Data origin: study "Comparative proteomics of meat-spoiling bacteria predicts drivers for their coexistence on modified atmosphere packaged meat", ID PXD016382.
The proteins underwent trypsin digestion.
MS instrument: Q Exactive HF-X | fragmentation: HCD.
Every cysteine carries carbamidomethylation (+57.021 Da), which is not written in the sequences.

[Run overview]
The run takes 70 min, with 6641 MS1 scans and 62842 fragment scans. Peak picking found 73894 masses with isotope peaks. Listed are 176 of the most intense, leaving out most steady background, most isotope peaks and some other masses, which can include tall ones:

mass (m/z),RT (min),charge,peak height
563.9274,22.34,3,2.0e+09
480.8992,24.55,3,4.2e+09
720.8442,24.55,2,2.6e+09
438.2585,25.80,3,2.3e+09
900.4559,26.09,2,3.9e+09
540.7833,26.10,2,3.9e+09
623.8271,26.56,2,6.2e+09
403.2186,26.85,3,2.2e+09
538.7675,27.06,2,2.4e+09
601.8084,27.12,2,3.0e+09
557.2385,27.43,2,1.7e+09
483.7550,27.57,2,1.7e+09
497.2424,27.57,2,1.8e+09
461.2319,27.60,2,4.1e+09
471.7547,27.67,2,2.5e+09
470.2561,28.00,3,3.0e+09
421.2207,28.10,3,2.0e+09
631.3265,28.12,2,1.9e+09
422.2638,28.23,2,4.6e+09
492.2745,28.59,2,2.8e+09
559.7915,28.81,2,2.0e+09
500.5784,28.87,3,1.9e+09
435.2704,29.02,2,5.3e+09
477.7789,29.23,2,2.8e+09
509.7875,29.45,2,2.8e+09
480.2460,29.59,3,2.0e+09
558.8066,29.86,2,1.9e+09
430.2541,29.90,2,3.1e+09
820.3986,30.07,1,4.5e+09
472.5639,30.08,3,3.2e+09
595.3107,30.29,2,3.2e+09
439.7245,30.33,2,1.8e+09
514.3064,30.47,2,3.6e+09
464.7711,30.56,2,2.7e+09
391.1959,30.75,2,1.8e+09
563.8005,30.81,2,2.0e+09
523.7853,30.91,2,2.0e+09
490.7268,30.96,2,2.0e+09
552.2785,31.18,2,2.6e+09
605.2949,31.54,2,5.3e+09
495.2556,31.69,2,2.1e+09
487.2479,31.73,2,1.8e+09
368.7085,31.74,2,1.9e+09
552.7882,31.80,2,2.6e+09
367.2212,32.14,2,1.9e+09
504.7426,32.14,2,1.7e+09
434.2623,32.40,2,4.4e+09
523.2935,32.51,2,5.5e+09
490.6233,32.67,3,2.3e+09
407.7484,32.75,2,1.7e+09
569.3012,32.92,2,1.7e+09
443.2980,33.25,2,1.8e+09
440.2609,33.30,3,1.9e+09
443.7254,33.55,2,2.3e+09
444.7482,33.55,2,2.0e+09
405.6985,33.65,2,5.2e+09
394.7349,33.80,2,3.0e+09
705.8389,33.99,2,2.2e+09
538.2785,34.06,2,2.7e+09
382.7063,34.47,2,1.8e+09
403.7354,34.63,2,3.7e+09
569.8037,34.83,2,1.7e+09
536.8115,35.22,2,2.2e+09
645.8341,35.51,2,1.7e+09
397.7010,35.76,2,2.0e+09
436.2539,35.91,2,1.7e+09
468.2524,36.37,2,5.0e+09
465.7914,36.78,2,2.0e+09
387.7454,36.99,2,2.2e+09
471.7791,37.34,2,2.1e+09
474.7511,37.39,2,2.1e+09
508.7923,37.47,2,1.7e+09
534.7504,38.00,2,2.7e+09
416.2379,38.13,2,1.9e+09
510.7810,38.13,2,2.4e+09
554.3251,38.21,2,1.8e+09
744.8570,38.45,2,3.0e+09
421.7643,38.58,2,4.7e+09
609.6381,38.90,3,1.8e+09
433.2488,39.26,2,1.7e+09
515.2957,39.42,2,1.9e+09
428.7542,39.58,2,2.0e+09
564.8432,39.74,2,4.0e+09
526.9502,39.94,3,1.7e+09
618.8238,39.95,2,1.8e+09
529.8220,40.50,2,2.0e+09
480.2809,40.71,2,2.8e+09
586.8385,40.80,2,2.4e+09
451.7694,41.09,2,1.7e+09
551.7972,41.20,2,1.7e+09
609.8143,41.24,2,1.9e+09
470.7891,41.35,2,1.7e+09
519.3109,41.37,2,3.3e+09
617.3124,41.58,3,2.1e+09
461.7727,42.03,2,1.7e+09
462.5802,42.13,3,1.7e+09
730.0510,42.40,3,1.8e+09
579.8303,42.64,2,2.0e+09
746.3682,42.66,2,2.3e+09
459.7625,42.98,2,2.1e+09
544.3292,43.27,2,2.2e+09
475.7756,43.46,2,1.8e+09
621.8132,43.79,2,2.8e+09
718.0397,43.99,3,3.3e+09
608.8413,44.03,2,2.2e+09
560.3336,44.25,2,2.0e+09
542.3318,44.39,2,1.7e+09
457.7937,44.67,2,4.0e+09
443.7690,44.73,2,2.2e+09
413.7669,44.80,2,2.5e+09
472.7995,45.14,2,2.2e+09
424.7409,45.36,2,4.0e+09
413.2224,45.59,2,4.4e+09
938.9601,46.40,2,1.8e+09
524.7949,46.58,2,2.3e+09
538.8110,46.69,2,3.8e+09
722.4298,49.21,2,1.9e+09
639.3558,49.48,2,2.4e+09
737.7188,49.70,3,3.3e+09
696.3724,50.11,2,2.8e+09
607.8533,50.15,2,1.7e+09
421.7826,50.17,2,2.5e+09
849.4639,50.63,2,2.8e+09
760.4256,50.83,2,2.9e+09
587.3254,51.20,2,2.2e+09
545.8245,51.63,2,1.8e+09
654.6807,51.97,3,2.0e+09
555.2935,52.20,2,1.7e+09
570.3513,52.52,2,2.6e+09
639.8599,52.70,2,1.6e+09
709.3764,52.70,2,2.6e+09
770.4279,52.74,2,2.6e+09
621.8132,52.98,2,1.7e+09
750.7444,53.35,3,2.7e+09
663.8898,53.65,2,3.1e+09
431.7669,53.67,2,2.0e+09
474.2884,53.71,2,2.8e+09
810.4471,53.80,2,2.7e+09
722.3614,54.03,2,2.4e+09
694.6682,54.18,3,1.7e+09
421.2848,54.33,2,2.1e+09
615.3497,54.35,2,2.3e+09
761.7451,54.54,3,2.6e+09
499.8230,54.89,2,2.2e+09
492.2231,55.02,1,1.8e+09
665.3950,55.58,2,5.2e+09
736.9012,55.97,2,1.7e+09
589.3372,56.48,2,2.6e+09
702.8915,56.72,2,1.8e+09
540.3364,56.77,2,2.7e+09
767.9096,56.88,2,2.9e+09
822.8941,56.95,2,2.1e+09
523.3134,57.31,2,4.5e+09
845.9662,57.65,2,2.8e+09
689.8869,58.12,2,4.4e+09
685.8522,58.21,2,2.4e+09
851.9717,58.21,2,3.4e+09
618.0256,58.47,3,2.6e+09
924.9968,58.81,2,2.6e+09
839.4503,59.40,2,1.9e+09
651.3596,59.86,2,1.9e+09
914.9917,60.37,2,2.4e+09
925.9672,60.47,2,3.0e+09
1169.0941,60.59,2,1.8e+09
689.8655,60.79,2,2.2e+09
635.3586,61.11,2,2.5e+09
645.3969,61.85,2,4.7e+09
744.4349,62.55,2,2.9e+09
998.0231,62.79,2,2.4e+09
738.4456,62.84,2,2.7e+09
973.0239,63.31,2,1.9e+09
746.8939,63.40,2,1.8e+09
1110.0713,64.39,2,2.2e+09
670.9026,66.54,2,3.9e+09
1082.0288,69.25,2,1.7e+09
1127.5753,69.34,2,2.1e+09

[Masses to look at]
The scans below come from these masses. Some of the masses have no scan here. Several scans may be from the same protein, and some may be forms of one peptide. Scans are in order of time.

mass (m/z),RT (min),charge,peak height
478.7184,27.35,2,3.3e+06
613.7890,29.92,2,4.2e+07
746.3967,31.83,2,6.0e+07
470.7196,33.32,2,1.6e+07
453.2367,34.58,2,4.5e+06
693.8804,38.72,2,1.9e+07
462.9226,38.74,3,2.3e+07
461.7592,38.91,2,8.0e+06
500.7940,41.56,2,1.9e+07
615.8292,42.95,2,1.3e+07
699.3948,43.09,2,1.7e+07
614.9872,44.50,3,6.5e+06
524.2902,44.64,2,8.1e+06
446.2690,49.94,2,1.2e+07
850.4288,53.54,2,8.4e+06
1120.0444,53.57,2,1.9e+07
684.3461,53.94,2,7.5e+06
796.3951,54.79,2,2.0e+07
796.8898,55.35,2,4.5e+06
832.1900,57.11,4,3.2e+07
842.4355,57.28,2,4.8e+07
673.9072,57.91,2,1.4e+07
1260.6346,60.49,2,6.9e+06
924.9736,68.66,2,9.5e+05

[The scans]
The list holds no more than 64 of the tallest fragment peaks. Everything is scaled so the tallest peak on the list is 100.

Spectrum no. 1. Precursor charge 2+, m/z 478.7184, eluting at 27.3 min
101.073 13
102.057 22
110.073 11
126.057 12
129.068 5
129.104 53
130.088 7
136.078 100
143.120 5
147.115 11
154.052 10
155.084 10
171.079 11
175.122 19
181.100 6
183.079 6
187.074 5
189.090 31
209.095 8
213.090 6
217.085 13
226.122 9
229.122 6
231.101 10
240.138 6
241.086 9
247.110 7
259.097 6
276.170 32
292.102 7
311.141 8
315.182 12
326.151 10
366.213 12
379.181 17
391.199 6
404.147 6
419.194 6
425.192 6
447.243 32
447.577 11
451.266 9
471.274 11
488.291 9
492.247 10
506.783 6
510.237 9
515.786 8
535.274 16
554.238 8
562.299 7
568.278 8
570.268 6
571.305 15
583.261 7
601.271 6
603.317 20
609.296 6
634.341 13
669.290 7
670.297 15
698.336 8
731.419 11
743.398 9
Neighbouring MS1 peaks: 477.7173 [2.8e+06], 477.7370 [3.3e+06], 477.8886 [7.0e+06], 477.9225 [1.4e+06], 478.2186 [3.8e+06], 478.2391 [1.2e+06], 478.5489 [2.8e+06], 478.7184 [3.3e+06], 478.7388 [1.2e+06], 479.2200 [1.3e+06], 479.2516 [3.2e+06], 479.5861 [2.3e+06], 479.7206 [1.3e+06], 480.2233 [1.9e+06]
Putative peptide: EEYGVGM[Oxidation]R
Probability: 95%
From: Amino acid ABC transporter substrate-binding protein (RAK27_16340, A0AAW9JXA4)
Peak annotations: 175.12: y1 | 379.18: y3 | 535.27: y5 | 698.34: y6 | 259.10: b2 | 315.18: y3-CH4SO | 471.27: y5-CH4SO | 634.34: y6-CH4SO | 241.09: b2-H2O | 404.15: b3-H2O | 102.06: a1 | 231.10: a2 | 136.08: imm(Y)

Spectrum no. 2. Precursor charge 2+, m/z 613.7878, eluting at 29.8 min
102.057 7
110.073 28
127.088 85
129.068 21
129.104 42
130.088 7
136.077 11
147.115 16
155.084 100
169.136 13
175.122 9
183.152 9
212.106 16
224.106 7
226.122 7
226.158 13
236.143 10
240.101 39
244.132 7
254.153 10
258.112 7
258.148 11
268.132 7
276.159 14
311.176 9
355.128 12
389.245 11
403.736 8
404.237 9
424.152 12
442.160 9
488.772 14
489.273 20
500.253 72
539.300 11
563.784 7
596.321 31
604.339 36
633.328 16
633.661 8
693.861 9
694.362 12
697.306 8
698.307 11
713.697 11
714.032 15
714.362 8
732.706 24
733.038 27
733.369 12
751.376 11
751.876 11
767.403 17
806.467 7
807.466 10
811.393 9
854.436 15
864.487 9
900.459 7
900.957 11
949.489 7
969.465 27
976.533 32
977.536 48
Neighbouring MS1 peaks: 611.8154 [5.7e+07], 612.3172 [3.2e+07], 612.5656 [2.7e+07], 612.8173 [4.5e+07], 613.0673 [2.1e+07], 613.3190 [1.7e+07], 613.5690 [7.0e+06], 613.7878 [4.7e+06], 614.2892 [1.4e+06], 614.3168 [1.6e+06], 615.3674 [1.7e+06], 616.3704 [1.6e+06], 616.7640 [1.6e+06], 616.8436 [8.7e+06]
Putative peptide: EQDSYSQIEK
Probability: 99%
From: Amino acid ABC transporter substrate-binding protein (RAK27_16340, A0AAW9JXA4)
Peak annotations: 147.12: y1 | 276.16: y2 | 389.25: y3 | 604.34: y5 | 767.40: y6 | 854.44: y7 | 969.47: y8 | 258.11: b2 | 129.10: y1-H2O | 130.09: y1-NH3 | 258.15: y2-H2O | 240.10: b2-H2O | 355.13: b3-H2O | 442.16: b4-H2O | 102.06: a1 | 136.08: imm(Y)

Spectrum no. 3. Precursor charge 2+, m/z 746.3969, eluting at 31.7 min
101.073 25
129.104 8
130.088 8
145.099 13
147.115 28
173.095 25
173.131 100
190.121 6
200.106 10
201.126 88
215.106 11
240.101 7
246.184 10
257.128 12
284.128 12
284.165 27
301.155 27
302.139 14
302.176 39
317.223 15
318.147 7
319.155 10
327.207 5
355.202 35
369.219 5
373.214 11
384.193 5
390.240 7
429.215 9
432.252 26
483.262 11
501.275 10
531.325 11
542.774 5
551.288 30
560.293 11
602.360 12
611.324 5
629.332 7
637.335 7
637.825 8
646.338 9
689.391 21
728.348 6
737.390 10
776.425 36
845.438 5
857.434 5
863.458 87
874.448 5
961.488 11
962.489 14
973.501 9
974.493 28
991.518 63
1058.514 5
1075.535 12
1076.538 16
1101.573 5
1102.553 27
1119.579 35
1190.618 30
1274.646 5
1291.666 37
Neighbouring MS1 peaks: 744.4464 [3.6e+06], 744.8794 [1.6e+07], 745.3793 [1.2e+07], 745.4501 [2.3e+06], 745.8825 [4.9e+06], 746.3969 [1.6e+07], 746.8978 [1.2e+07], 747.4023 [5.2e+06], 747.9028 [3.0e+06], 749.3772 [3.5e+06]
Putative peptide: TVTAQQSSSAVDAVK
Probability: 99%
From: Amino acid ABC transporter substrate-binding protein (RAK27_16340, A0AAW9JXA4)
Peak annotations: 147.12: y1 | 246.18: y2 | 317.22: y3 | 432.25: y4 | 531.33: y5 | 602.36: y6 | 689.39: y7 | 776.43: y8 | 863.46: y9 | 991.52: y10 | 1119.58: y11 | 560.29: y11(2+) | 1190.62: y12 | 1291.67: y13 | 646.34: y13(2+) | 201.13: b2 | 302.18: b3 | 373.21: b4 | 501.28: b5 | 629.33: b6 | 129.10: y1-H2O | 130.09: y1-NH3 | 973.50: y10-H2O | 974.49: y10-NH3 | 1101.57: y11-H2O | 1102.55: y11-NH3 | 551.29: y11-H2O(2+) | 1274.65: y13-NH3 | 637.34: y13-H2O(2+) | 637.83: y13-NH3(2+) | 284.17: b3-H2O | 355.20: b4-H2O | 483.26: b5-H2O | 611.32: b6-H2O | 173.13: a2 | 737.39: precursor-H2O(2+) | 145.10: int. TA-CO | 173.10: int. TA | 200.11: int. AQ | 215.11: int. VD | 257.13: int. QQ | 301.16: int. TAQ | 429.22: int. TAQQ | 101.07: imm(Q)

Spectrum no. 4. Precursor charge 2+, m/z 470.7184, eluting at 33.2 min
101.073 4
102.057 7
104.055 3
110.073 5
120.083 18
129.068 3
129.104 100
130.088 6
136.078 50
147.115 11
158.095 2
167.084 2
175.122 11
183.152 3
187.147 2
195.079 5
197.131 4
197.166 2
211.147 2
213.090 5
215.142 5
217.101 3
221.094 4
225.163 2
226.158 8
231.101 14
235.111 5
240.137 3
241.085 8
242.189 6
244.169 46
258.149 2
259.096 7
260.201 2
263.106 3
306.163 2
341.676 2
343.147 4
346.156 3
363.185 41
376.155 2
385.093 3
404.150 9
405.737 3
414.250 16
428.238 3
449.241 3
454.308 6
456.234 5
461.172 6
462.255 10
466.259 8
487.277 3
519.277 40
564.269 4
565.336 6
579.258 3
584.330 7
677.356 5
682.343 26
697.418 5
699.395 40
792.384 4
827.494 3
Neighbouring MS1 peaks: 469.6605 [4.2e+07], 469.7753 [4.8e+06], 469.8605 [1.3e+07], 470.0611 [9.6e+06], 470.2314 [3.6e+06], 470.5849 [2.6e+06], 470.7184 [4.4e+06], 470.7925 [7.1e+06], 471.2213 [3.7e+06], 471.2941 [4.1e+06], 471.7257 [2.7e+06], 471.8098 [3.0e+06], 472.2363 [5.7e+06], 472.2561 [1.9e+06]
Compared with scan 1, this peptide measures about 16.00 Da lighter. Shared peaks include that scan's b2 and y1. Shifted by that mass: that scan's y3 to 363.19, y5 to 519.28, y6 to 682.34.
Putative peptide: EEYGVGMR
Probability: 99%
From: Amino acid ABC transporter substrate-binding protein (RAK27_16340, A0AAW9JXA4)
Peak annotations: 175.12: y1 | 306.16: y2 | 363.19: y3 | 462.26: y4 | 519.28: y5 | 682.34: y6 | 341.68: y6(2+) | 259.10: b2 | 158.10: y1-NH3 | 346.16: y3-NH3 | 241.09: b2-H2O | 404.15: b3-H2O | 461.17: b4-H2O | 102.06: a1 | 231.10: a2 | 104.06: imm(M) | 136.08: imm(Y)

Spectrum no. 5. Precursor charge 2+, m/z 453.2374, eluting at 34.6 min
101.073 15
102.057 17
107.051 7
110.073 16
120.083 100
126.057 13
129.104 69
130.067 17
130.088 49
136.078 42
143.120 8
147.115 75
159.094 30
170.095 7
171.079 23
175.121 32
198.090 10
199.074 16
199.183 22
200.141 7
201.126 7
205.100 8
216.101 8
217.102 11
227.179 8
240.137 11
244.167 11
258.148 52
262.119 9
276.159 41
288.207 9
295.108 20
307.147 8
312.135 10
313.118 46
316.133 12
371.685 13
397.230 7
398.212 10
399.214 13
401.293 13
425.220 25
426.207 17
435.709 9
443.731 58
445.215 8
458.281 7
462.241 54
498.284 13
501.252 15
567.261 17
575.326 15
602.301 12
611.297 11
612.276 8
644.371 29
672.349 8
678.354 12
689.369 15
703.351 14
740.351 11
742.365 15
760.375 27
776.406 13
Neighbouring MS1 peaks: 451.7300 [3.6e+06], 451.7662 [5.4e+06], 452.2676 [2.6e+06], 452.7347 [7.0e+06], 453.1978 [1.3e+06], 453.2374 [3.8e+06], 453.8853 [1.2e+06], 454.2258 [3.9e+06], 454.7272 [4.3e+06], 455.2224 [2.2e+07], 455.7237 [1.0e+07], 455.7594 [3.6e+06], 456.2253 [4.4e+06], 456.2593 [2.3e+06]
Putative peptide: QSNLWEK selected as M+1
Probability: 99%
From: ABC transporter ATP-binding protein (RAK27_17610, A0AAW9KBF9)
Peak annotations: 147.12: y1 | 276.16: y2 | 462.24: y3 | 575.33: y4 | 689.37: y5 | 776.41: y6 | 216.10: b2 | 129.10: y1-H2O | 130.09: y1-NH3 | 258.15: y2-H2O | 445.22: y3-NH3 | 672.35: y5-NH3 | 198.09: b2-H2O | 199.07: b2-NH3 | 312.14: b3-H2O | 313.12: b3-NH3 | 425.22: b4-H2O | 426.21: b4-NH3 | 611.30: b5-H2O | 740.35: b6-H2O | 101.07: a1 | 443.73: precursor-H2O(2+) | 316.13: int. WE | 501.25: int. SNLW | 102.06: imm(E) | 159.09: imm(W)

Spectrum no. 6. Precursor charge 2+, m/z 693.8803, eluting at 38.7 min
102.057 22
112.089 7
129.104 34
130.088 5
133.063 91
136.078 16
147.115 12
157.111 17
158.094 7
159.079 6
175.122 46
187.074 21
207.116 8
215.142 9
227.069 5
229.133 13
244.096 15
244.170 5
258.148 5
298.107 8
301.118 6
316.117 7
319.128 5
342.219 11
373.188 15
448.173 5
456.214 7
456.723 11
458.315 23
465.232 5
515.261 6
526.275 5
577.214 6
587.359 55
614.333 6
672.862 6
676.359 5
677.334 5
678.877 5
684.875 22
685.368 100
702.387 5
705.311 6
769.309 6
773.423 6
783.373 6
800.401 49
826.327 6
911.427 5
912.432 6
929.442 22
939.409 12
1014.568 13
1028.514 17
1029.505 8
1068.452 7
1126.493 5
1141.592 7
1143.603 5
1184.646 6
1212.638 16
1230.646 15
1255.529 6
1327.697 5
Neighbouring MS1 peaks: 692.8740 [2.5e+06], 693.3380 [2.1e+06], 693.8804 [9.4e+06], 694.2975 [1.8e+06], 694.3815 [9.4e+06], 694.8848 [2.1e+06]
Putative peptide: RSEAAVADEVLAR
Probability: 99%
From: Amino acid ABC transporter substrate-binding protein (RAK27_16340, A0AAW9JXA4)
Peak annotations: 175.12: y1 | 458.32: y4 | 587.36: y5 | 702.39: y6 | 773.42: y7 | 1014.57: y10 | 1143.60: y11 | 1230.65: y12 | 373.19: b3 | 515.26: b5 | 614.33: b6 | 685.37: b7 | 800.40: b8 | 929.44: b9 | 465.23: b9(2+) | 1028.51: b10 | 1141.59: b11 | 1212.64: b12 | 157.11: y1-H2O | 158.09: y1-NH3 | 229.13: y2-NH3 | 342.22: y3-NH3 | 783.37: b8-NH3 | 911.43: b9-H2O | 456.21: b9-H2O(2+) | 1184.65: a12 | 684.88: precursor-H2O(2+) | 159.08: int. AD-CO | 187.07: int. AD | 298.11: int. ADE-H2O | 316.12: int. ADE | 102.06: imm(E) | 112.09: imm(R-NH3)

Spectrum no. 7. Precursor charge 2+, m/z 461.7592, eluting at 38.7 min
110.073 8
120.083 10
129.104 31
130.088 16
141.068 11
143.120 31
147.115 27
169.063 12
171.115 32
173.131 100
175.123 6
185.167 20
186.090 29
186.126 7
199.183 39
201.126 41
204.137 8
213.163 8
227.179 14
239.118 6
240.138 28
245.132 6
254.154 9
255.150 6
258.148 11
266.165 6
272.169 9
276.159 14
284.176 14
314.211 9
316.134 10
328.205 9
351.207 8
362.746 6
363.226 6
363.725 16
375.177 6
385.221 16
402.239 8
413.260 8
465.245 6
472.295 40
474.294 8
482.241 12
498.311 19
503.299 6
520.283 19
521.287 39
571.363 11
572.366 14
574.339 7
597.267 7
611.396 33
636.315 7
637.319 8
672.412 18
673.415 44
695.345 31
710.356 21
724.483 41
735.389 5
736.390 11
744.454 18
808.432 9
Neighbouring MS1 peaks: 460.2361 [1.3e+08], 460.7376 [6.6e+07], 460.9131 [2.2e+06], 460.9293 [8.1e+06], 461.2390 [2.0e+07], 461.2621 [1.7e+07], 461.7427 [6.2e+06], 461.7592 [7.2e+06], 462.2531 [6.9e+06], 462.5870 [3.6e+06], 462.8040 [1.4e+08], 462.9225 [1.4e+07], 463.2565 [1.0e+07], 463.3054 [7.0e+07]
Putative peptide: ILTENFGK selected as M+1
Probability: 90%
From: Amino acid ABC transporter substrate-binding protein (RAK27_16340, A0AAW9JXA4)
Peak annotations: 147.12: y1 | 204.14: y2 | 351.21: y3 | 695.35: y6 | 808.43: y7 | 227.18: b2 | 129.10: y1-H2O | 130.09: y1-NH3 | 186.13: y2-H2O | 199.18: a2 | 120.08: imm(F)

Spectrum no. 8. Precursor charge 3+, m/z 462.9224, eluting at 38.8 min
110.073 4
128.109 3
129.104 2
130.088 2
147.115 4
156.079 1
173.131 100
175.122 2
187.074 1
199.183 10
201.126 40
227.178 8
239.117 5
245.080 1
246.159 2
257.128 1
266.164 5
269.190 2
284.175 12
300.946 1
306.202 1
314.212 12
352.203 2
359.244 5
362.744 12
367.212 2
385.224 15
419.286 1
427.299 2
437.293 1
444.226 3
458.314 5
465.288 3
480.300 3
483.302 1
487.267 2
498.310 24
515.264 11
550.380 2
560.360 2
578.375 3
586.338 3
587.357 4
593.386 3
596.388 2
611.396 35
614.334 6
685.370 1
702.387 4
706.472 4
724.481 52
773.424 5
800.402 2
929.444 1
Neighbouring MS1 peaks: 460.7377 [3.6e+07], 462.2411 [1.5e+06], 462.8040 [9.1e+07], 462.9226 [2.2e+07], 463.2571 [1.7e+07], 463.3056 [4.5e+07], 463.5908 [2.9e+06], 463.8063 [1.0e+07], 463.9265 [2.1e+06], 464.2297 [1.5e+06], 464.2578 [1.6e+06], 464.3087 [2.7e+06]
The same neutral mass as scan 6, at another charge and at about the same time. Shared peaks include scan 6's b7, b8, b9, y1, y4, y5, y6 and y7.
Putative peptide: RSEAAVADEVLAR
Probability: 90%
From: Amino acid ABC transporter substrate-binding protein (RAK27_16340, A0AAW9JXA4)
Peak annotations: 175.12: y1 | 246.16: y2 | 359.24: y3 | 458.31: y4 | 587.36: y5 | 702.39: y6 | 773.42: y7 | 444.23: b4 | 515.26: b5 | 614.33: b6 | 685.37: b7 | 800.40: b8 | 929.44: b9 | 487.27: a5 | 586.34: a6
Apparently also in the isolation window: SIILITHK, 2+, precursor 462.80. Ions: 147.12: y1 | 201.13: b2 | 284.18: y2 | 314.21: b3 | 385.22: y3 | 427.30: b4 | 498.31: y4 | 611.40: y5 | 724.48: y6

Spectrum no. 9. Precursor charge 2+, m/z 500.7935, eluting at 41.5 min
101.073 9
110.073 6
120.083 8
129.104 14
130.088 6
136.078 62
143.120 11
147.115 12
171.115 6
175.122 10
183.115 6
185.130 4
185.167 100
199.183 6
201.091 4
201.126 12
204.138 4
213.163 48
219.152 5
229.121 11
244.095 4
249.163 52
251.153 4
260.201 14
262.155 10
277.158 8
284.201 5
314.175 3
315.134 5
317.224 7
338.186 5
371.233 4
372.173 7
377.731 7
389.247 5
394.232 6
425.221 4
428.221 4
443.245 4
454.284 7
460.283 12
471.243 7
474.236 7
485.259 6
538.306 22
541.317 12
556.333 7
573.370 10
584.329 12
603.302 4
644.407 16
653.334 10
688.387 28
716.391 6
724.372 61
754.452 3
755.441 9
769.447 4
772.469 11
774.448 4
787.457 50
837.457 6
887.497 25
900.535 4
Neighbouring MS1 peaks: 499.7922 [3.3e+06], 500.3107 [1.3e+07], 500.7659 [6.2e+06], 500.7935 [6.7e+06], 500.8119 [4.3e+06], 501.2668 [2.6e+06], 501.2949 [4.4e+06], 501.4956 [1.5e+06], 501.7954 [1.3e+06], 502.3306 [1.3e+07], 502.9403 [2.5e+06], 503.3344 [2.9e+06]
Putative peptide: IDQALAELK
Probability: 99%
From: Amino acid ABC transporter substrate-binding protein (RAK27_16340, A0AAW9JXA4)
Peak annotations: 147.12: y1 | 260.20: y2 | 389.25: y3 | 460.28: y4 | 573.37: y5 | 644.41: y6 | 772.47: y7 | 887.50: y8 | 229.12: b2 | 428.22: b4 | 129.10: y1-H2O | 130.09: y1-NH3 | 371.23: y3-H2O | 754.45: y7-H2O | 755.44: y7-NH3 | 377.73: y7-H2O(2+) | 201.13: a2 | 101.07: imm(Q)
Apparently also in the isolation window: YIADLSYR, 2+, precursor 500.77. Ions: 175.12: y1 | 277.16: b2 | 338.19: y2 | 425.22: y3 | 538.31: y4 | 653.33: y5 | 724.37: y6 | 837.46: y7

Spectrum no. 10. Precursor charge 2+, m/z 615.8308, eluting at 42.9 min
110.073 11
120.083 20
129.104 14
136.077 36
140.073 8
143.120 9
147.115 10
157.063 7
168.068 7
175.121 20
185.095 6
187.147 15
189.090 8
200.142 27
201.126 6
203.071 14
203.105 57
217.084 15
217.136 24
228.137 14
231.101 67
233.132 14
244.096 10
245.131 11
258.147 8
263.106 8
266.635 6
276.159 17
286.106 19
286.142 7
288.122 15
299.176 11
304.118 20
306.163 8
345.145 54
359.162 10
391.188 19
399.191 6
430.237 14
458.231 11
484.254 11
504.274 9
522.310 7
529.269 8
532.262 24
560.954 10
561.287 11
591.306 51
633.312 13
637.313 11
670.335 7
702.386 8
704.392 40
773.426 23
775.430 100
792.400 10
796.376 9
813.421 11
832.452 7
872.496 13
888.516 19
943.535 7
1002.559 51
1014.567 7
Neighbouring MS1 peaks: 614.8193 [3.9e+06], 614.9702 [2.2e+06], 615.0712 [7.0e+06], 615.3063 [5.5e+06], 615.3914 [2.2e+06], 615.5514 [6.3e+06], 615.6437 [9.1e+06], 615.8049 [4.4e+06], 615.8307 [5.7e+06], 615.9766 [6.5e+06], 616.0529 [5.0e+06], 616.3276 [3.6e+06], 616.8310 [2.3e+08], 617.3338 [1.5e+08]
Relative to scan 8, this peptide measures about 156.10 Da lighter. Recurring here: scan 8's y1, y6 and y7. Moved by the same mass: that scan's b4 to 288.12 (b3 here), b5 to 359.16 (b4 here), b6 to 458.23 (b5 here), b7 to 529.27 (b6 here).
Putative peptide: SEAAVADEVLAR
Probability: 90%
From: Amino acid ABC transporter substrate-binding protein (RAK27_16340, A0AAW9JXA4)
Peak annotations: 175.12: y1 | 702.39: y6 | 773.43: y7 | 872.50: y8 | 943.54: y9 | 1014.57: y10 | 217.08: b2 | 288.12: b3 | 359.16: b4 | 458.23: b5 | 529.27: b6 | 189.09: a2 | 430.24: a5

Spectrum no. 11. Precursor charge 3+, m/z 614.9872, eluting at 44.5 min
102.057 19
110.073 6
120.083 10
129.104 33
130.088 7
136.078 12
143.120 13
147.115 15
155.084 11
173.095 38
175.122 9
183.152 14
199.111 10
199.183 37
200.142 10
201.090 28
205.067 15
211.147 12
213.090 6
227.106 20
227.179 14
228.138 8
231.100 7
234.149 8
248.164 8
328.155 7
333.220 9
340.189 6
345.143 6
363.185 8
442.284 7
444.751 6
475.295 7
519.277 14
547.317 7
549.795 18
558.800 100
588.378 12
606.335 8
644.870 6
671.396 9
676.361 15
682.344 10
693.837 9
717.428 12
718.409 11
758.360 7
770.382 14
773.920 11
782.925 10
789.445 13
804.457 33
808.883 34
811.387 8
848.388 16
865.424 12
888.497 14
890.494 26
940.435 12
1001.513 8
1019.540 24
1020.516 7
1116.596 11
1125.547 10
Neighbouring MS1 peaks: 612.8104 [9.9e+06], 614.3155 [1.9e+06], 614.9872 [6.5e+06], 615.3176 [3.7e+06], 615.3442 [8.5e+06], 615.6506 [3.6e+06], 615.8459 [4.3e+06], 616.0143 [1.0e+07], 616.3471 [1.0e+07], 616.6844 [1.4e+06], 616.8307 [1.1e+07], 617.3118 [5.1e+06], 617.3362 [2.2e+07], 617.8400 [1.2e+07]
Relative to scan 4, the neutral mass is about 902.52 Da heavier. The peaks in common include scan 4's y1, y3, y5 and y6.
Putative peptide: ILTENFGKEEYGVGMR
Probability: 90%
From: Amino acid ABC transporter substrate-binding protein (RAK27_16340, A0AAW9JXA4)
Peak annotations: 175.12: y1 | 363.19: y3 | 519.28: y5 | 682.34: y6 | 811.39: y7 | 940.44: y8 | 1125.55: y10 | 693.84: y12(2+) | 758.36: y13(2+) | 808.88: y14(2+) | 865.42: y15(2+) | 227.18: b2 | 199.18: a2 | 345.14: int. TEN | 102.06: imm(E) | 120.08: imm(F) | 136.08: imm(Y)
Apparently also in the isolation window: LPETIEVDVSK, 2+, precursor 615.34. Ions: 147.12: y1 | 211.15: b2 | 234.15: y2 | 333.22: y3 | 340.19: b3 | 547.32: y5 | 676.36: y6 | 789.45: y7 | 890.49: y8 | 1019.54: y9 | 1116.60: y10

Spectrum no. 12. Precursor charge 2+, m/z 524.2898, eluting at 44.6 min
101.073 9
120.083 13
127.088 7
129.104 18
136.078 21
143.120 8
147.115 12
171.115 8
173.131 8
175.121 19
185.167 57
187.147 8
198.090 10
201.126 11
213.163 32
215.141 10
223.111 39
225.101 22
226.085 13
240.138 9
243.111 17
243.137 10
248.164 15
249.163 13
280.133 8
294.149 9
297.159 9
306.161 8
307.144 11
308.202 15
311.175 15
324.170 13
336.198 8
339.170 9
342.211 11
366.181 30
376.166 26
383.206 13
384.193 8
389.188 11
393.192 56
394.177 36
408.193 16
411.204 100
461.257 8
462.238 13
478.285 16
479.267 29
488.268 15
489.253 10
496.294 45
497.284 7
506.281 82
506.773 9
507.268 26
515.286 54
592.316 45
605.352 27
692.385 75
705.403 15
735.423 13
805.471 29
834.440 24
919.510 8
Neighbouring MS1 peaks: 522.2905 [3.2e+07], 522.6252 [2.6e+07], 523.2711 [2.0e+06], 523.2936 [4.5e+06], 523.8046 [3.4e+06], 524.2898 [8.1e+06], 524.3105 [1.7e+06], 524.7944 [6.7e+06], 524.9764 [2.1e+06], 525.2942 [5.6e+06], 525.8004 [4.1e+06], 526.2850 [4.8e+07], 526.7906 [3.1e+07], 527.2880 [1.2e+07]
Putative peptide: QNISVLSMR
Probability: 99%
From: ABC transporter ATP-binding protein (RAK27_17610, A0AAW9KBF9)
Peak annotations: 175.12: y1 | 306.16: y2 | 393.19: y3 | 506.28: y4 | 605.35: y5 | 692.39: y6 | 805.47: y7 | 919.51: y8 | 243.11: b2 | 376.17: y3-NH3 | 488.27: y4-H2O | 489.25: y4-NH3 | 225.10: b2-H2O | 226.09: b2-NH3 | 339.17: b3-NH3 | 101.07: a1 | 515.29: precursor-H2O(2+)

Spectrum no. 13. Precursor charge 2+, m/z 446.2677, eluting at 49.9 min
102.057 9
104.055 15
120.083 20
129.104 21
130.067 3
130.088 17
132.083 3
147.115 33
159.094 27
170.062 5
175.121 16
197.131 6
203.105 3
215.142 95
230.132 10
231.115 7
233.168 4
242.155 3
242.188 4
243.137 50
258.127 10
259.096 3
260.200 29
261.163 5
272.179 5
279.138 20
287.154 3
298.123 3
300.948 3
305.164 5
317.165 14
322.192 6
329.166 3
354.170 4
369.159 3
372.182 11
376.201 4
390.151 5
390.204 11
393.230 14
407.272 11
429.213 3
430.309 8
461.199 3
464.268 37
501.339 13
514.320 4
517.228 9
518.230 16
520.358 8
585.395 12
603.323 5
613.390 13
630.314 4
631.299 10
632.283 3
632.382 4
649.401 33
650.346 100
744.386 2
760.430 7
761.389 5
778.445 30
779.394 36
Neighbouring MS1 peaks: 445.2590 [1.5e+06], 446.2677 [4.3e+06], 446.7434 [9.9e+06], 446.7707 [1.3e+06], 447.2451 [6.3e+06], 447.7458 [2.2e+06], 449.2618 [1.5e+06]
Putative peptide: LEELFLK
Probability: 99%
From: ABC transporter ATP-binding protein (RAK27_17610, A0AAW9KBF9)
Peak annotations: 147.12: y1 | 260.20: y2 | 407.27: y3 | 520.36: y4 | 649.40: y5 | 778.45: y6 | 243.14: b2 | 372.18: b3 | 129.10: y1-H2O | 130.09: y1-NH3 | 242.19: y2-H2O | 760.43: y6-H2O | 354.17: b3-H2O | 215.14: a2 | 390.20: int. ELF | 102.06: imm(E) | 120.08: imm(F)
Apparently also in the isolation window: LEWAAFR, 2+, precursor 446.74. Ions: 175.12: y1 | 322.19: y2 | 393.23: y3 | 464.27: y4 | 650.35: y5 | 779.39: y6

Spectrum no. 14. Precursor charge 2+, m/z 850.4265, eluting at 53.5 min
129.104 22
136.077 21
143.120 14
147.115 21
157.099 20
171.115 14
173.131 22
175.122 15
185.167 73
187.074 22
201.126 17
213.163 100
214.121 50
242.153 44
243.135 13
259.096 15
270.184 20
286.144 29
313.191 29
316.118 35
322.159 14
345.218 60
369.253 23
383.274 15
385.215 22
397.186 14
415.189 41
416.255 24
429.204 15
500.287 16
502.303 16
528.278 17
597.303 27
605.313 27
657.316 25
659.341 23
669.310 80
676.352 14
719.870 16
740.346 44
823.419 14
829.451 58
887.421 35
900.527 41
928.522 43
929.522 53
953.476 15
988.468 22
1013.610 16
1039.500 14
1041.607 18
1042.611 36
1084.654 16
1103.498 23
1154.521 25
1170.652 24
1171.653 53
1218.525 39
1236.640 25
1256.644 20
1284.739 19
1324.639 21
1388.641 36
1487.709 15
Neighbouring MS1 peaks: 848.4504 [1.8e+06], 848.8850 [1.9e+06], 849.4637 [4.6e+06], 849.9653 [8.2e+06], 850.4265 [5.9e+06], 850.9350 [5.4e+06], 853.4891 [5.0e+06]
Putative peptide: LVVGLDDTFAPM[Oxidation]SYR
Probability: 90%
From: Amino acid ABC transporter substrate-binding protein (RAK27_16340, A0AAW9JXA4)
Peak annotations: 175.12: y1 | 669.31: y5 | 740.35: y6 | 887.42: y7 | 988.47: y8 | 1103.50: y9 | 1218.53: y10 | 1388.64: y12 | 1487.71: y13 | 213.16: b2 | 369.25: b4 | 605.31: y5-CH4SO | 676.35: y6-CH4SO | 823.42: y7-CH4SO | 1039.50: y9-CH4SO | 1154.52: y10-CH4SO | 1324.64: y12-CH4SO | 185.17: a2 | 270.18: int. VGL | 385.22: int. VGLD | 136.08: imm(Y)
Apparently also in the isolation window: VGEEIEIVGINEAPTK, 2+, precursor 849.46. Ions: 147.12: y1 | 157.10: b2 | 286.14: b3 | 345.22: y3 | 415.19: b4 | 416.26: y4 | 657.32: b6 | 659.34: y6 | 829.45: y8 | 928.52: y9 | 1041.61: y10 | 1170.65: y11

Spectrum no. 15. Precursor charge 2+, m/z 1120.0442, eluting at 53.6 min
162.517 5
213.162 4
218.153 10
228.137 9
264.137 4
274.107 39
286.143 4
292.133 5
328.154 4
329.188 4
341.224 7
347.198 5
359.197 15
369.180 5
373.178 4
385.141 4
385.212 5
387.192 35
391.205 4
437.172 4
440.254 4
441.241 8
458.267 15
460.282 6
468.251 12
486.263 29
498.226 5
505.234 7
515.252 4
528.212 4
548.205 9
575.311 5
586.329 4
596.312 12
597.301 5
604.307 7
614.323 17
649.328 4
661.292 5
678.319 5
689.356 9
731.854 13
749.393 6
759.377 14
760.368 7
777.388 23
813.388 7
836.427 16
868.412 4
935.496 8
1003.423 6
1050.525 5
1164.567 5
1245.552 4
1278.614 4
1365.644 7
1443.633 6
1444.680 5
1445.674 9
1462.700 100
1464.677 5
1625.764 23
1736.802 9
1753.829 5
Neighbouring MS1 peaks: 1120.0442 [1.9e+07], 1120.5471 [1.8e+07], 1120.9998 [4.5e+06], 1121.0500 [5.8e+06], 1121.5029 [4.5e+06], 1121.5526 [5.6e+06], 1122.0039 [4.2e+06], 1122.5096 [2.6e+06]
Putative peptide: TGDLVQYPSNNDVFNDLEAK
Probability: 99%
From: Amino acid ABC transporter substrate-binding protein (RAK27_16340, A0AAW9JXA4)
Peak annotations: 218.15: y2 | 347.20: y3 | 460.28: y4 | 575.31: y5 | 689.36: y6 | 836.43: y7 | 935.50: y8 | 1050.53: y9 | 1164.57: y10 | 1278.61: y11 | 1365.64: y12 | 1462.70: y13 | 731.85: y13(2+) | 1625.76: y14 | 813.39: y14(2+) | 1753.83: y15 | 274.11: b3 | 387.19: b4 | 486.26: b5 | 614.32: b6 | 777.39: b7 | 329.19: y3-H2O | 1444.68: y13-H2O | 1445.67: y13-NH3 | 1736.80: y15-NH3 | 868.41: y15-H2O(2+) | 369.18: b4-H2O | 468.25: b5-H2O | 596.31: b6-H2O | 597.30: b6-NH3 | 759.38: b7-H2O | 760.37: b7-NH3 | 359.20: a4 | 458.27: a5 | 586.33: a6 | 749.39: a7 | 213.16: int. LV | 228.14: int. VQ | 264.14: int. QY-CO | 286.14: int. GDL | 292.13: int. QY | 341.22: int. LVQ | 385.21: int. GDLV | 391.21: int. VQY | 528.21: int. PSNND

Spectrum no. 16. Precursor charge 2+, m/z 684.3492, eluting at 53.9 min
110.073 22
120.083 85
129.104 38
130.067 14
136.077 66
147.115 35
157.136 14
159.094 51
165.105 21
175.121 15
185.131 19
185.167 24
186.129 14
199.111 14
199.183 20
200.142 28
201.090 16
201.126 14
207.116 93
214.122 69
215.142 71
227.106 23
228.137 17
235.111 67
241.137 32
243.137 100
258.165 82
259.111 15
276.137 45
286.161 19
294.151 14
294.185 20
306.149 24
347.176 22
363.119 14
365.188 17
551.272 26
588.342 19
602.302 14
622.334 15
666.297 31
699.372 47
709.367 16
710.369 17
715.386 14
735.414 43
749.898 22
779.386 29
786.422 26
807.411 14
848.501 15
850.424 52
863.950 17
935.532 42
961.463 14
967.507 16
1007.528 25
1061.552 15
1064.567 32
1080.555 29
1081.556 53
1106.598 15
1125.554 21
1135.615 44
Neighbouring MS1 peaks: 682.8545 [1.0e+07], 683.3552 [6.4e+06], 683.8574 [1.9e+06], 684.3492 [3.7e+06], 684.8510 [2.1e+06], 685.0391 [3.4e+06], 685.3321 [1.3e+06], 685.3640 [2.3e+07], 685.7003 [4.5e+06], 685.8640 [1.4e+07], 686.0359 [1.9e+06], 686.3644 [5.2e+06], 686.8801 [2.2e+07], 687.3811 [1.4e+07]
Putative peptide: LEFQAIDWAM[Oxidation]K
Probability: 95%
From: Amino acid ABC transporter substrate-binding protein (RAK27_16340, A0AAW9JXA4)
Peak annotations: 147.12: y1 | 294.15: y2 | 365.19: y3 | 551.27: y4 | 666.30: y5 | 779.39: y6 | 850.42: y7 | 1125.55: y9 | 243.14: b2 | 129.10: y1-H2O | 602.30: y5-CH4SO | 715.39: y6-CH4SO | 786.42: y7-CH4SO | 961.46: y8-NH3 | 1061.55: y9-CH4SO | 215.14: a2 | 347.18: int. FQA | 120.08: imm(F) | 159.09: imm(W)

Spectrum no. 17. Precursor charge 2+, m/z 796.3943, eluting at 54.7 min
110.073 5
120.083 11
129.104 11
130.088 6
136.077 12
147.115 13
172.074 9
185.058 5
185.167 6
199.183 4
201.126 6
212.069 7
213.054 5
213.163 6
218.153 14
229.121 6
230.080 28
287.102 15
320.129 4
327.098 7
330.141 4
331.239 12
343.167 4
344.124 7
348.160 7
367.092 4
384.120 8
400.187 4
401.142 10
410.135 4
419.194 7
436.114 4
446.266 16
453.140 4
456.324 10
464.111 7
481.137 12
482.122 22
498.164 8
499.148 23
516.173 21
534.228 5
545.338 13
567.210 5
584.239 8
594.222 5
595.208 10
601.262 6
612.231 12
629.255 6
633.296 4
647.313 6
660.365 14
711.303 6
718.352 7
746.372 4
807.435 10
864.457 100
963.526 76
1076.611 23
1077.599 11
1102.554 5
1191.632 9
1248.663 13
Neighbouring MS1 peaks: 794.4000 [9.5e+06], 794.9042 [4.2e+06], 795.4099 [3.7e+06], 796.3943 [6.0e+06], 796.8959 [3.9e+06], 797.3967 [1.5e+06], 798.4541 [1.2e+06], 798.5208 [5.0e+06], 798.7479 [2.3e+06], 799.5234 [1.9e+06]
Putative peptide: DNNGDIVGFDVDLAK
Probability: 99%
From: Amino acid ABC transporter substrate-binding protein (RAK27_16340, A0AAW9JXA4)
Peak annotations: 147.12: y1 | 218.15: y2 | 331.24: y3 | 446.27: y4 | 545.34: y5 | 660.37: y6 | 807.44: y7 | 864.46: y8 | 963.53: y9 | 1076.61: y10 | 1191.63: y11 | 1248.66: y12 | 230.08: b2 | 344.12: b3 | 401.14: b4 | 516.17: b5 | 629.26: b6 | 129.10: y1-H2O | 130.09: y1-NH3 | 201.13: y2-NH3 | 212.07: b2-H2O | 213.05: b2-NH3 | 327.10: b3-NH3 | 384.12: b4-NH3 | 498.16: b5-H2O | 499.15: b5-NH3 | 612.23: b6-NH3 | 711.30: b7-NH3 | 601.26: a6 | 172.07: int. NG | 185.17: int. IV-CO | 213.16: int. IV | 229.12: int. DI | 287.10: int. NGD | 320.13: int. GFD | 400.19: int. NGDI | 419.19: int. VGFD | 120.08: imm(F)

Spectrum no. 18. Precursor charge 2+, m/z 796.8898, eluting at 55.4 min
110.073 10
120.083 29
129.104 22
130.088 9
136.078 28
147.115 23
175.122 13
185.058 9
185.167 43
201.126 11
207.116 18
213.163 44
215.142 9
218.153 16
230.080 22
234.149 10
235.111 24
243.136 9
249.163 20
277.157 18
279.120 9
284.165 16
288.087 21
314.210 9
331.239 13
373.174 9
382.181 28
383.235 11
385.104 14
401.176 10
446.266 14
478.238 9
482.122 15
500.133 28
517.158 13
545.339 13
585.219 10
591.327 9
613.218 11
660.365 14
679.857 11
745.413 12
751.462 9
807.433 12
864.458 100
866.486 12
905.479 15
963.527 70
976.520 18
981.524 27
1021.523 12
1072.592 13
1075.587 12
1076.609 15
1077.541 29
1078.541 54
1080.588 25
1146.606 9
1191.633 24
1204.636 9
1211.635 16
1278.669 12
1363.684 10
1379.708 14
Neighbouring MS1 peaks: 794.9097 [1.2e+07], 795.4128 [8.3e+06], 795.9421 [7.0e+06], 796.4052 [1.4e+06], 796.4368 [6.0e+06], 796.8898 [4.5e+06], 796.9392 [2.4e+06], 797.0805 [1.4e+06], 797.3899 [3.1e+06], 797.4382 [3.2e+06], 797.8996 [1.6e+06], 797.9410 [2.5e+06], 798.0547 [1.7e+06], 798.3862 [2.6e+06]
Relative to scan 17, the neutral mass is about 0.99 Da heavier. Recurring here: scan 17's y4, y5, y6, y7, y8, y9, y10 and y11. Shifted by that mass: that scan's b5 to 517.16.
Putative peptide: DNN[Deamidated]GDIVGFDVDLAK
Probability: 95%
From: Amino acid ABC transporter substrate-binding protein (RAK27_16340, A0AAW9JXA4)
Peak annotations: 147.12: y1 | 218.15: y2 | 331.24: y3 | 446.27: y4 | 545.34: y5 | 660.37: y6 | 807.43: y7 | 864.46: y8 | 963.53: y9 | 1076.61: y10 | 1191.63: y11 | 1363.68: y13 | 230.08: b2 | 517.16: b5 | 129.10: y1-H2O | 130.09: y1-NH3 | 201.13: y2-NH3 | 314.21: y3-NH3 | 385.10: b4-NH3 | 500.13: b5-NH3 | 613.22: b6-NH3 | 288.09: int. N[Deamidated]GD | 120.08: imm(F)

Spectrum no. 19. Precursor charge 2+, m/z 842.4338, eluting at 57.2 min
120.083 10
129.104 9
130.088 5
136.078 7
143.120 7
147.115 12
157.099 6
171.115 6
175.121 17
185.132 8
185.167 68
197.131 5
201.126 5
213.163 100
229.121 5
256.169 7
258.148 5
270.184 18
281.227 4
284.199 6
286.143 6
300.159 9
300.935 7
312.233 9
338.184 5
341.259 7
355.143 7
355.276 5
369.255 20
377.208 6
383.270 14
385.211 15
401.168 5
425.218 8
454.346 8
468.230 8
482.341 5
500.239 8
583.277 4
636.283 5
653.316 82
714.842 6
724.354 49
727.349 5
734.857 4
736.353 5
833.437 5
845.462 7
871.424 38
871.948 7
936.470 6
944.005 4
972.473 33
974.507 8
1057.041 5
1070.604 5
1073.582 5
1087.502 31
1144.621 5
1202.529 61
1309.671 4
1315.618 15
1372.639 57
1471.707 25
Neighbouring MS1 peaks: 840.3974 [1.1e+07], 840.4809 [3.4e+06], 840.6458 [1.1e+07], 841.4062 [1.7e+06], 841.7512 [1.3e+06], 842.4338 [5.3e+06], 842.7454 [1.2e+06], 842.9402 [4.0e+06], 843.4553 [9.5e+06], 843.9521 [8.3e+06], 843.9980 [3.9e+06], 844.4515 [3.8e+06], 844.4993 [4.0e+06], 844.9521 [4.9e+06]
Compared with scan 14, the neutral mass is about 15.99 Da lighter. The peaks in common include scan 14's b2, b4 and y1. Moved by the same mass: scan 14's y5 to 653.32, y6 to 724.35, y7 to 871.42, y8 to 972.47, y9 to 1087.50.
Putative peptide: LVVGLDDTFAPMSYR
Probability: 99%
From: Amino acid ABC transporter substrate-binding protein (RAK27_16340, A0AAW9JXA4)
Peak annotations: 175.12: y1 | 338.18: y2 | 425.22: y3 | 653.32: y5 | 724.35: y6 | 871.42: y7 | 972.47: y8 | 1087.50: y9 | 1202.53: y10 | 1315.62: y11 | 1372.64: y12 | 1471.71: y13 | 736.35: y13(2+) | 213.16: b2 | 312.23: b3 | 369.26: b4 | 482.34: b5 | 727.35: y13-H2O(2+) | 185.17: a2 | 341.26: a4 | 454.35: a5 | 833.44: precursor-H2O(2+) | 129.10: int. VG-CO | 143.12: int. GL-CO | 157.10: int. VG | 171.12: int. GL | 201.13: int. LD-CO | 229.12: int. LD | 256.17: int. VVG | 270.18: int. VGL | 286.14: int. GLD | 385.21: int. VGLD | 120.08: imm(F) | 136.08: imm(Y)

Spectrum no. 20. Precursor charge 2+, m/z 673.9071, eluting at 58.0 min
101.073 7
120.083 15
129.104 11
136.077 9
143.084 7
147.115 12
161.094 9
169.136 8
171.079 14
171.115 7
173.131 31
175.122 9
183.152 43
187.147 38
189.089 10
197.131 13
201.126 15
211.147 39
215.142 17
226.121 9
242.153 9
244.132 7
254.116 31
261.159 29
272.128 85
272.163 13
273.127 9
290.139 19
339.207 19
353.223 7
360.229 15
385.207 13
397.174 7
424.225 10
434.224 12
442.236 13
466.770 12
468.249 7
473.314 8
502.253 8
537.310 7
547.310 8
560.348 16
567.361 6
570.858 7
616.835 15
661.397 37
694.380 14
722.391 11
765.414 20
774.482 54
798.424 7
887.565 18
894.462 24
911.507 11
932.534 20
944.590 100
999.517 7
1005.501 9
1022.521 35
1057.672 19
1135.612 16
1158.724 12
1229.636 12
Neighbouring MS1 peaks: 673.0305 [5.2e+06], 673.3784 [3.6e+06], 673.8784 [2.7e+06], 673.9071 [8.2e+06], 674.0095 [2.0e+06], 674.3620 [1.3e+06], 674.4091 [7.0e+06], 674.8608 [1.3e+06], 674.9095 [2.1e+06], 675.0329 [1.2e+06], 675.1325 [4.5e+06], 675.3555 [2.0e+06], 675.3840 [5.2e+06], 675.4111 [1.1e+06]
Putative peptide: STTIGIITSLVNK
Probability: 99%
From: ABC transporter ATP-binding protein (RAK27_17610, A0AAW9KBF9)
Peak annotations: 147.12: y1 | 261.16: y2 | 360.23: y3 | 473.31: y4 | 560.35: y5 | 661.40: y6 | 774.48: y7 | 887.57: y8 | 944.59: y9 | 1057.67: y10 | 1158.72: y11 | 189.09: b2 | 290.14: b3 | 129.10: y1-H2O | 244.13: y2-NH3 | 570.86: y11-H2O(2+) | 171.08: b2-H2O | 272.13: b3-H2O | 442.24: b5-H2O | 161.09: a2 | 171.12: int. IG | 173.13: int. SL-CO | 187.15: int. TI-CO | 197.13: int. TI-H2O | 201.13: int. SL | 215.14: int. TI | 272.16: int. TIG

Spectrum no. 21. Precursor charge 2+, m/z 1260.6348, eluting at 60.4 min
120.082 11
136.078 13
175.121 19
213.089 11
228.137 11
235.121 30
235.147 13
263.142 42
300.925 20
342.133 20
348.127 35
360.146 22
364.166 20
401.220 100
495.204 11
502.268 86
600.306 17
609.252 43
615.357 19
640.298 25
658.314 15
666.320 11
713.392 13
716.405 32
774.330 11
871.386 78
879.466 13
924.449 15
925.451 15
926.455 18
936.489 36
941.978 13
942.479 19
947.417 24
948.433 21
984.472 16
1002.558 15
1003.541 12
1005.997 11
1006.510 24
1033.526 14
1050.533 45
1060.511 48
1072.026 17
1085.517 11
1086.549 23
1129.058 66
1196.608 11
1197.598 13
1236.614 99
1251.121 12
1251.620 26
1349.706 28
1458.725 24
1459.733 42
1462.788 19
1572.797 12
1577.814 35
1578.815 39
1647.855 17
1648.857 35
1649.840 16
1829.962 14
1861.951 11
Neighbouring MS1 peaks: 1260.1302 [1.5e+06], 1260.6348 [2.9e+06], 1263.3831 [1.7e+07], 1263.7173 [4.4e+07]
Putative peptide: ETELNAGNIDLIWNGYTITPER selected as M+1
Probability: 90%
Could also be: ETELNAGN[Deamidated]IDLIWNGYTITPER, probability 5%
A deamidated peptide is hard to tell from a heavier isotope of the unmodified one.
From: Amino acid ABC transporter substrate-binding protein (RAK27_16340, A0AAW9JXA4)
Peak annotations, taking the likeliest candidate: 175.12: y1 | 401.22: y3 | 502.27: y4 | 615.36: y5 | 716.41: y6 | 879.47: y7 | 936.49: y8 | 1050.53: y9 | 1236.61: y10 | 1349.71: y11 | 1462.79: y12 | 1577.81: y13 | 1861.95: y16 | 360.15: b3 | 658.31: b6 | 213.09: b2-H2O | 342.13: b3-H2O | 640.30: b6-H2O | 924.45: b9-H2O | 1251.12: precursor-H2O(2+) | 1251.62: precursor-NH3(2+) | 228.14: int. LN | 136.08: imm(Y) | 925.45: b9-H2O M+1 | 1578.82: y13 M+1

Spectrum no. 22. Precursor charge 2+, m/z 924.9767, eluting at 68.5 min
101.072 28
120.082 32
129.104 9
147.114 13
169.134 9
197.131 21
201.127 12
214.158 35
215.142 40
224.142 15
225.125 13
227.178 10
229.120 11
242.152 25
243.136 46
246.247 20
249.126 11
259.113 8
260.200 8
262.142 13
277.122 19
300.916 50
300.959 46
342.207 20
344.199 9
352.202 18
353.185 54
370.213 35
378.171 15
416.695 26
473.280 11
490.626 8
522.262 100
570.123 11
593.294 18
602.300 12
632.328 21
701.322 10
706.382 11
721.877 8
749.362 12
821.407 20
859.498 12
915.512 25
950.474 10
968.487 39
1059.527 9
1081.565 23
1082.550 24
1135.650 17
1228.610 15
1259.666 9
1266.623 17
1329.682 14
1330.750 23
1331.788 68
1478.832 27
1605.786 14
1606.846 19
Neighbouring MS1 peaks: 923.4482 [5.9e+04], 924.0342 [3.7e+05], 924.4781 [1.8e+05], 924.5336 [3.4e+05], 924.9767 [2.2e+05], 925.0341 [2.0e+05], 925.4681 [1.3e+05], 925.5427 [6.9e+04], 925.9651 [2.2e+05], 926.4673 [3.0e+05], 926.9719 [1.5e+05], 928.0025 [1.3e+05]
Putative peptide: LEFETFIFDLAPYDK selected as M+1
Probability: 99%
From: ABC transporter ATP-binding protein (RAK27_17610, A0AAW9KBF9)
Peak annotations: 147.11: y1 | 262.14: y2 | 522.26: y4 | 593.29: y5 | 706.38: y6 | 821.41: y7 | 968.49: y8 | 1081.57: y9 | 1329.68: y11 | 1605.79: y13 | 243.14: b2 | 129.10: y1-H2O | 950.47: y8-H2O | 225.13: b2-H2O | 749.36: b6-H2O | 215.14: a2 | 378.17: int. FET | 120.08: imm(F)

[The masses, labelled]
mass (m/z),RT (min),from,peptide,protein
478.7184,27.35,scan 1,EEYGVGM[Oxidation]R,Amino acid ABC transporter substrate-binding protein (A0AAW9JXA4)
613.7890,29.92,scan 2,EQDSYSQIEK,Amino acid ABC transporter substrate-binding protein (A0AAW9JXA4)
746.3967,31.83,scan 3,TVTAQQSSSAVDAVK,Amino acid ABC transporter substrate-binding protein (A0AAW9JXA4)
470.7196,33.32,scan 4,EEYGVGMR,Amino acid ABC transporter substrate-binding protein (A0AAW9JXA4)
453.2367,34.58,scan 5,QSNLWEK selected as M+1,ABC transporter ATP-binding protein (A0AAW9KBF9)
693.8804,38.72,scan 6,RSEAAVADEVLAR,Amino acid ABC transporter substrate-binding protein (A0AAW9JXA4)
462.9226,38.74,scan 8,RSEAAVADEVLAR,Amino acid ABC transporter substrate-binding protein (A0AAW9JXA4)
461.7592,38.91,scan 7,ILTENFGK selected as M+1,Amino acid ABC transporter substrate-binding protein (A0AAW9JXA4)
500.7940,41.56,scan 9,IDQALAELK,Amino acid ABC transporter substrate-binding protein (A0AAW9JXA4)
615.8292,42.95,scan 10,SEAAVADEVLAR,Amino acid ABC transporter substrate-binding protein (A0AAW9JXA4)
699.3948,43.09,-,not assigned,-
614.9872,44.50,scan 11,ILTENFGKEEYGVGMR,Amino acid ABC transporter substrate-binding protein (A0AAW9JXA4)
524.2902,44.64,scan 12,QNISVLSMR,ABC transporter ATP-binding protein (A0AAW9KBF9)
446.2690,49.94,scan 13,LEELFLK,ABC transporter ATP-binding protein (A0AAW9KBF9)
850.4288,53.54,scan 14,LVVGLDDTFAPM[Oxidation]SYR,Amino acid ABC transporter substrate-binding protein (A0AAW9JXA4)
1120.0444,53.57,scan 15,TGDLVQYPSNNDVFNDLEAK,Amino acid ABC transporter substrate-binding protein (A0AAW9JXA4)
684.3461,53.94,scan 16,LEFQAIDWAM[Oxidation]K,Amino acid ABC transporter substrate-binding protein (A0AAW9JXA4)
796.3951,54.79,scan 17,DNNGDIVGFDVDLAK,Amino acid ABC transporter substrate-binding protein (A0AAW9JXA4)
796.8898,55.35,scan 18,DNN[Deamidated]GDIVGFDVDLAK,Amino acid ABC transporter substrate-binding protein (A0AAW9JXA4)
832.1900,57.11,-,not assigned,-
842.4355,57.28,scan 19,LVVGLDDTFAPMSYR,Amino acid ABC transporter substrate-binding protein (A0AAW9JXA4)
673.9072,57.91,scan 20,STTIGIITSLVNK,ABC transporter ATP-binding protein (A0AAW9KBF9)
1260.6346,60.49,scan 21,ETELNAGNIDLIWNGYTITPER selected as M+1,Amino acid ABC transporter substrate-binding protein (A0AAW9JXA4)
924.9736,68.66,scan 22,LEFETFIFDLAPYDK selected as M+1,ABC transporter ATP-binding protein (A0AAW9KBF9)

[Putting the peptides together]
- Scans 1, 2, 3, 4, 6, 7, 8, 9, 10, 11, 14, 15, 16, 17, 18, 19 and 21: 13 peptides of Amino acid ABC transporter substrate-binding protein (RAK27_16340, A0AAW9JXA4). These scans cover residues 33-42, 46-75, 85-117, 152-166, 178-210, 223-238 and 248-256 of its 273 residues.
- Scans 5, 12, 13, 20 and 22: 5 peptides of ABC transporter ATP-binding protein (RAK27_17610, A0AAW9KBF9). These scans cover residues 45-57, 123-129, 227-241, 278-286 and 292-298 of its 305 residues.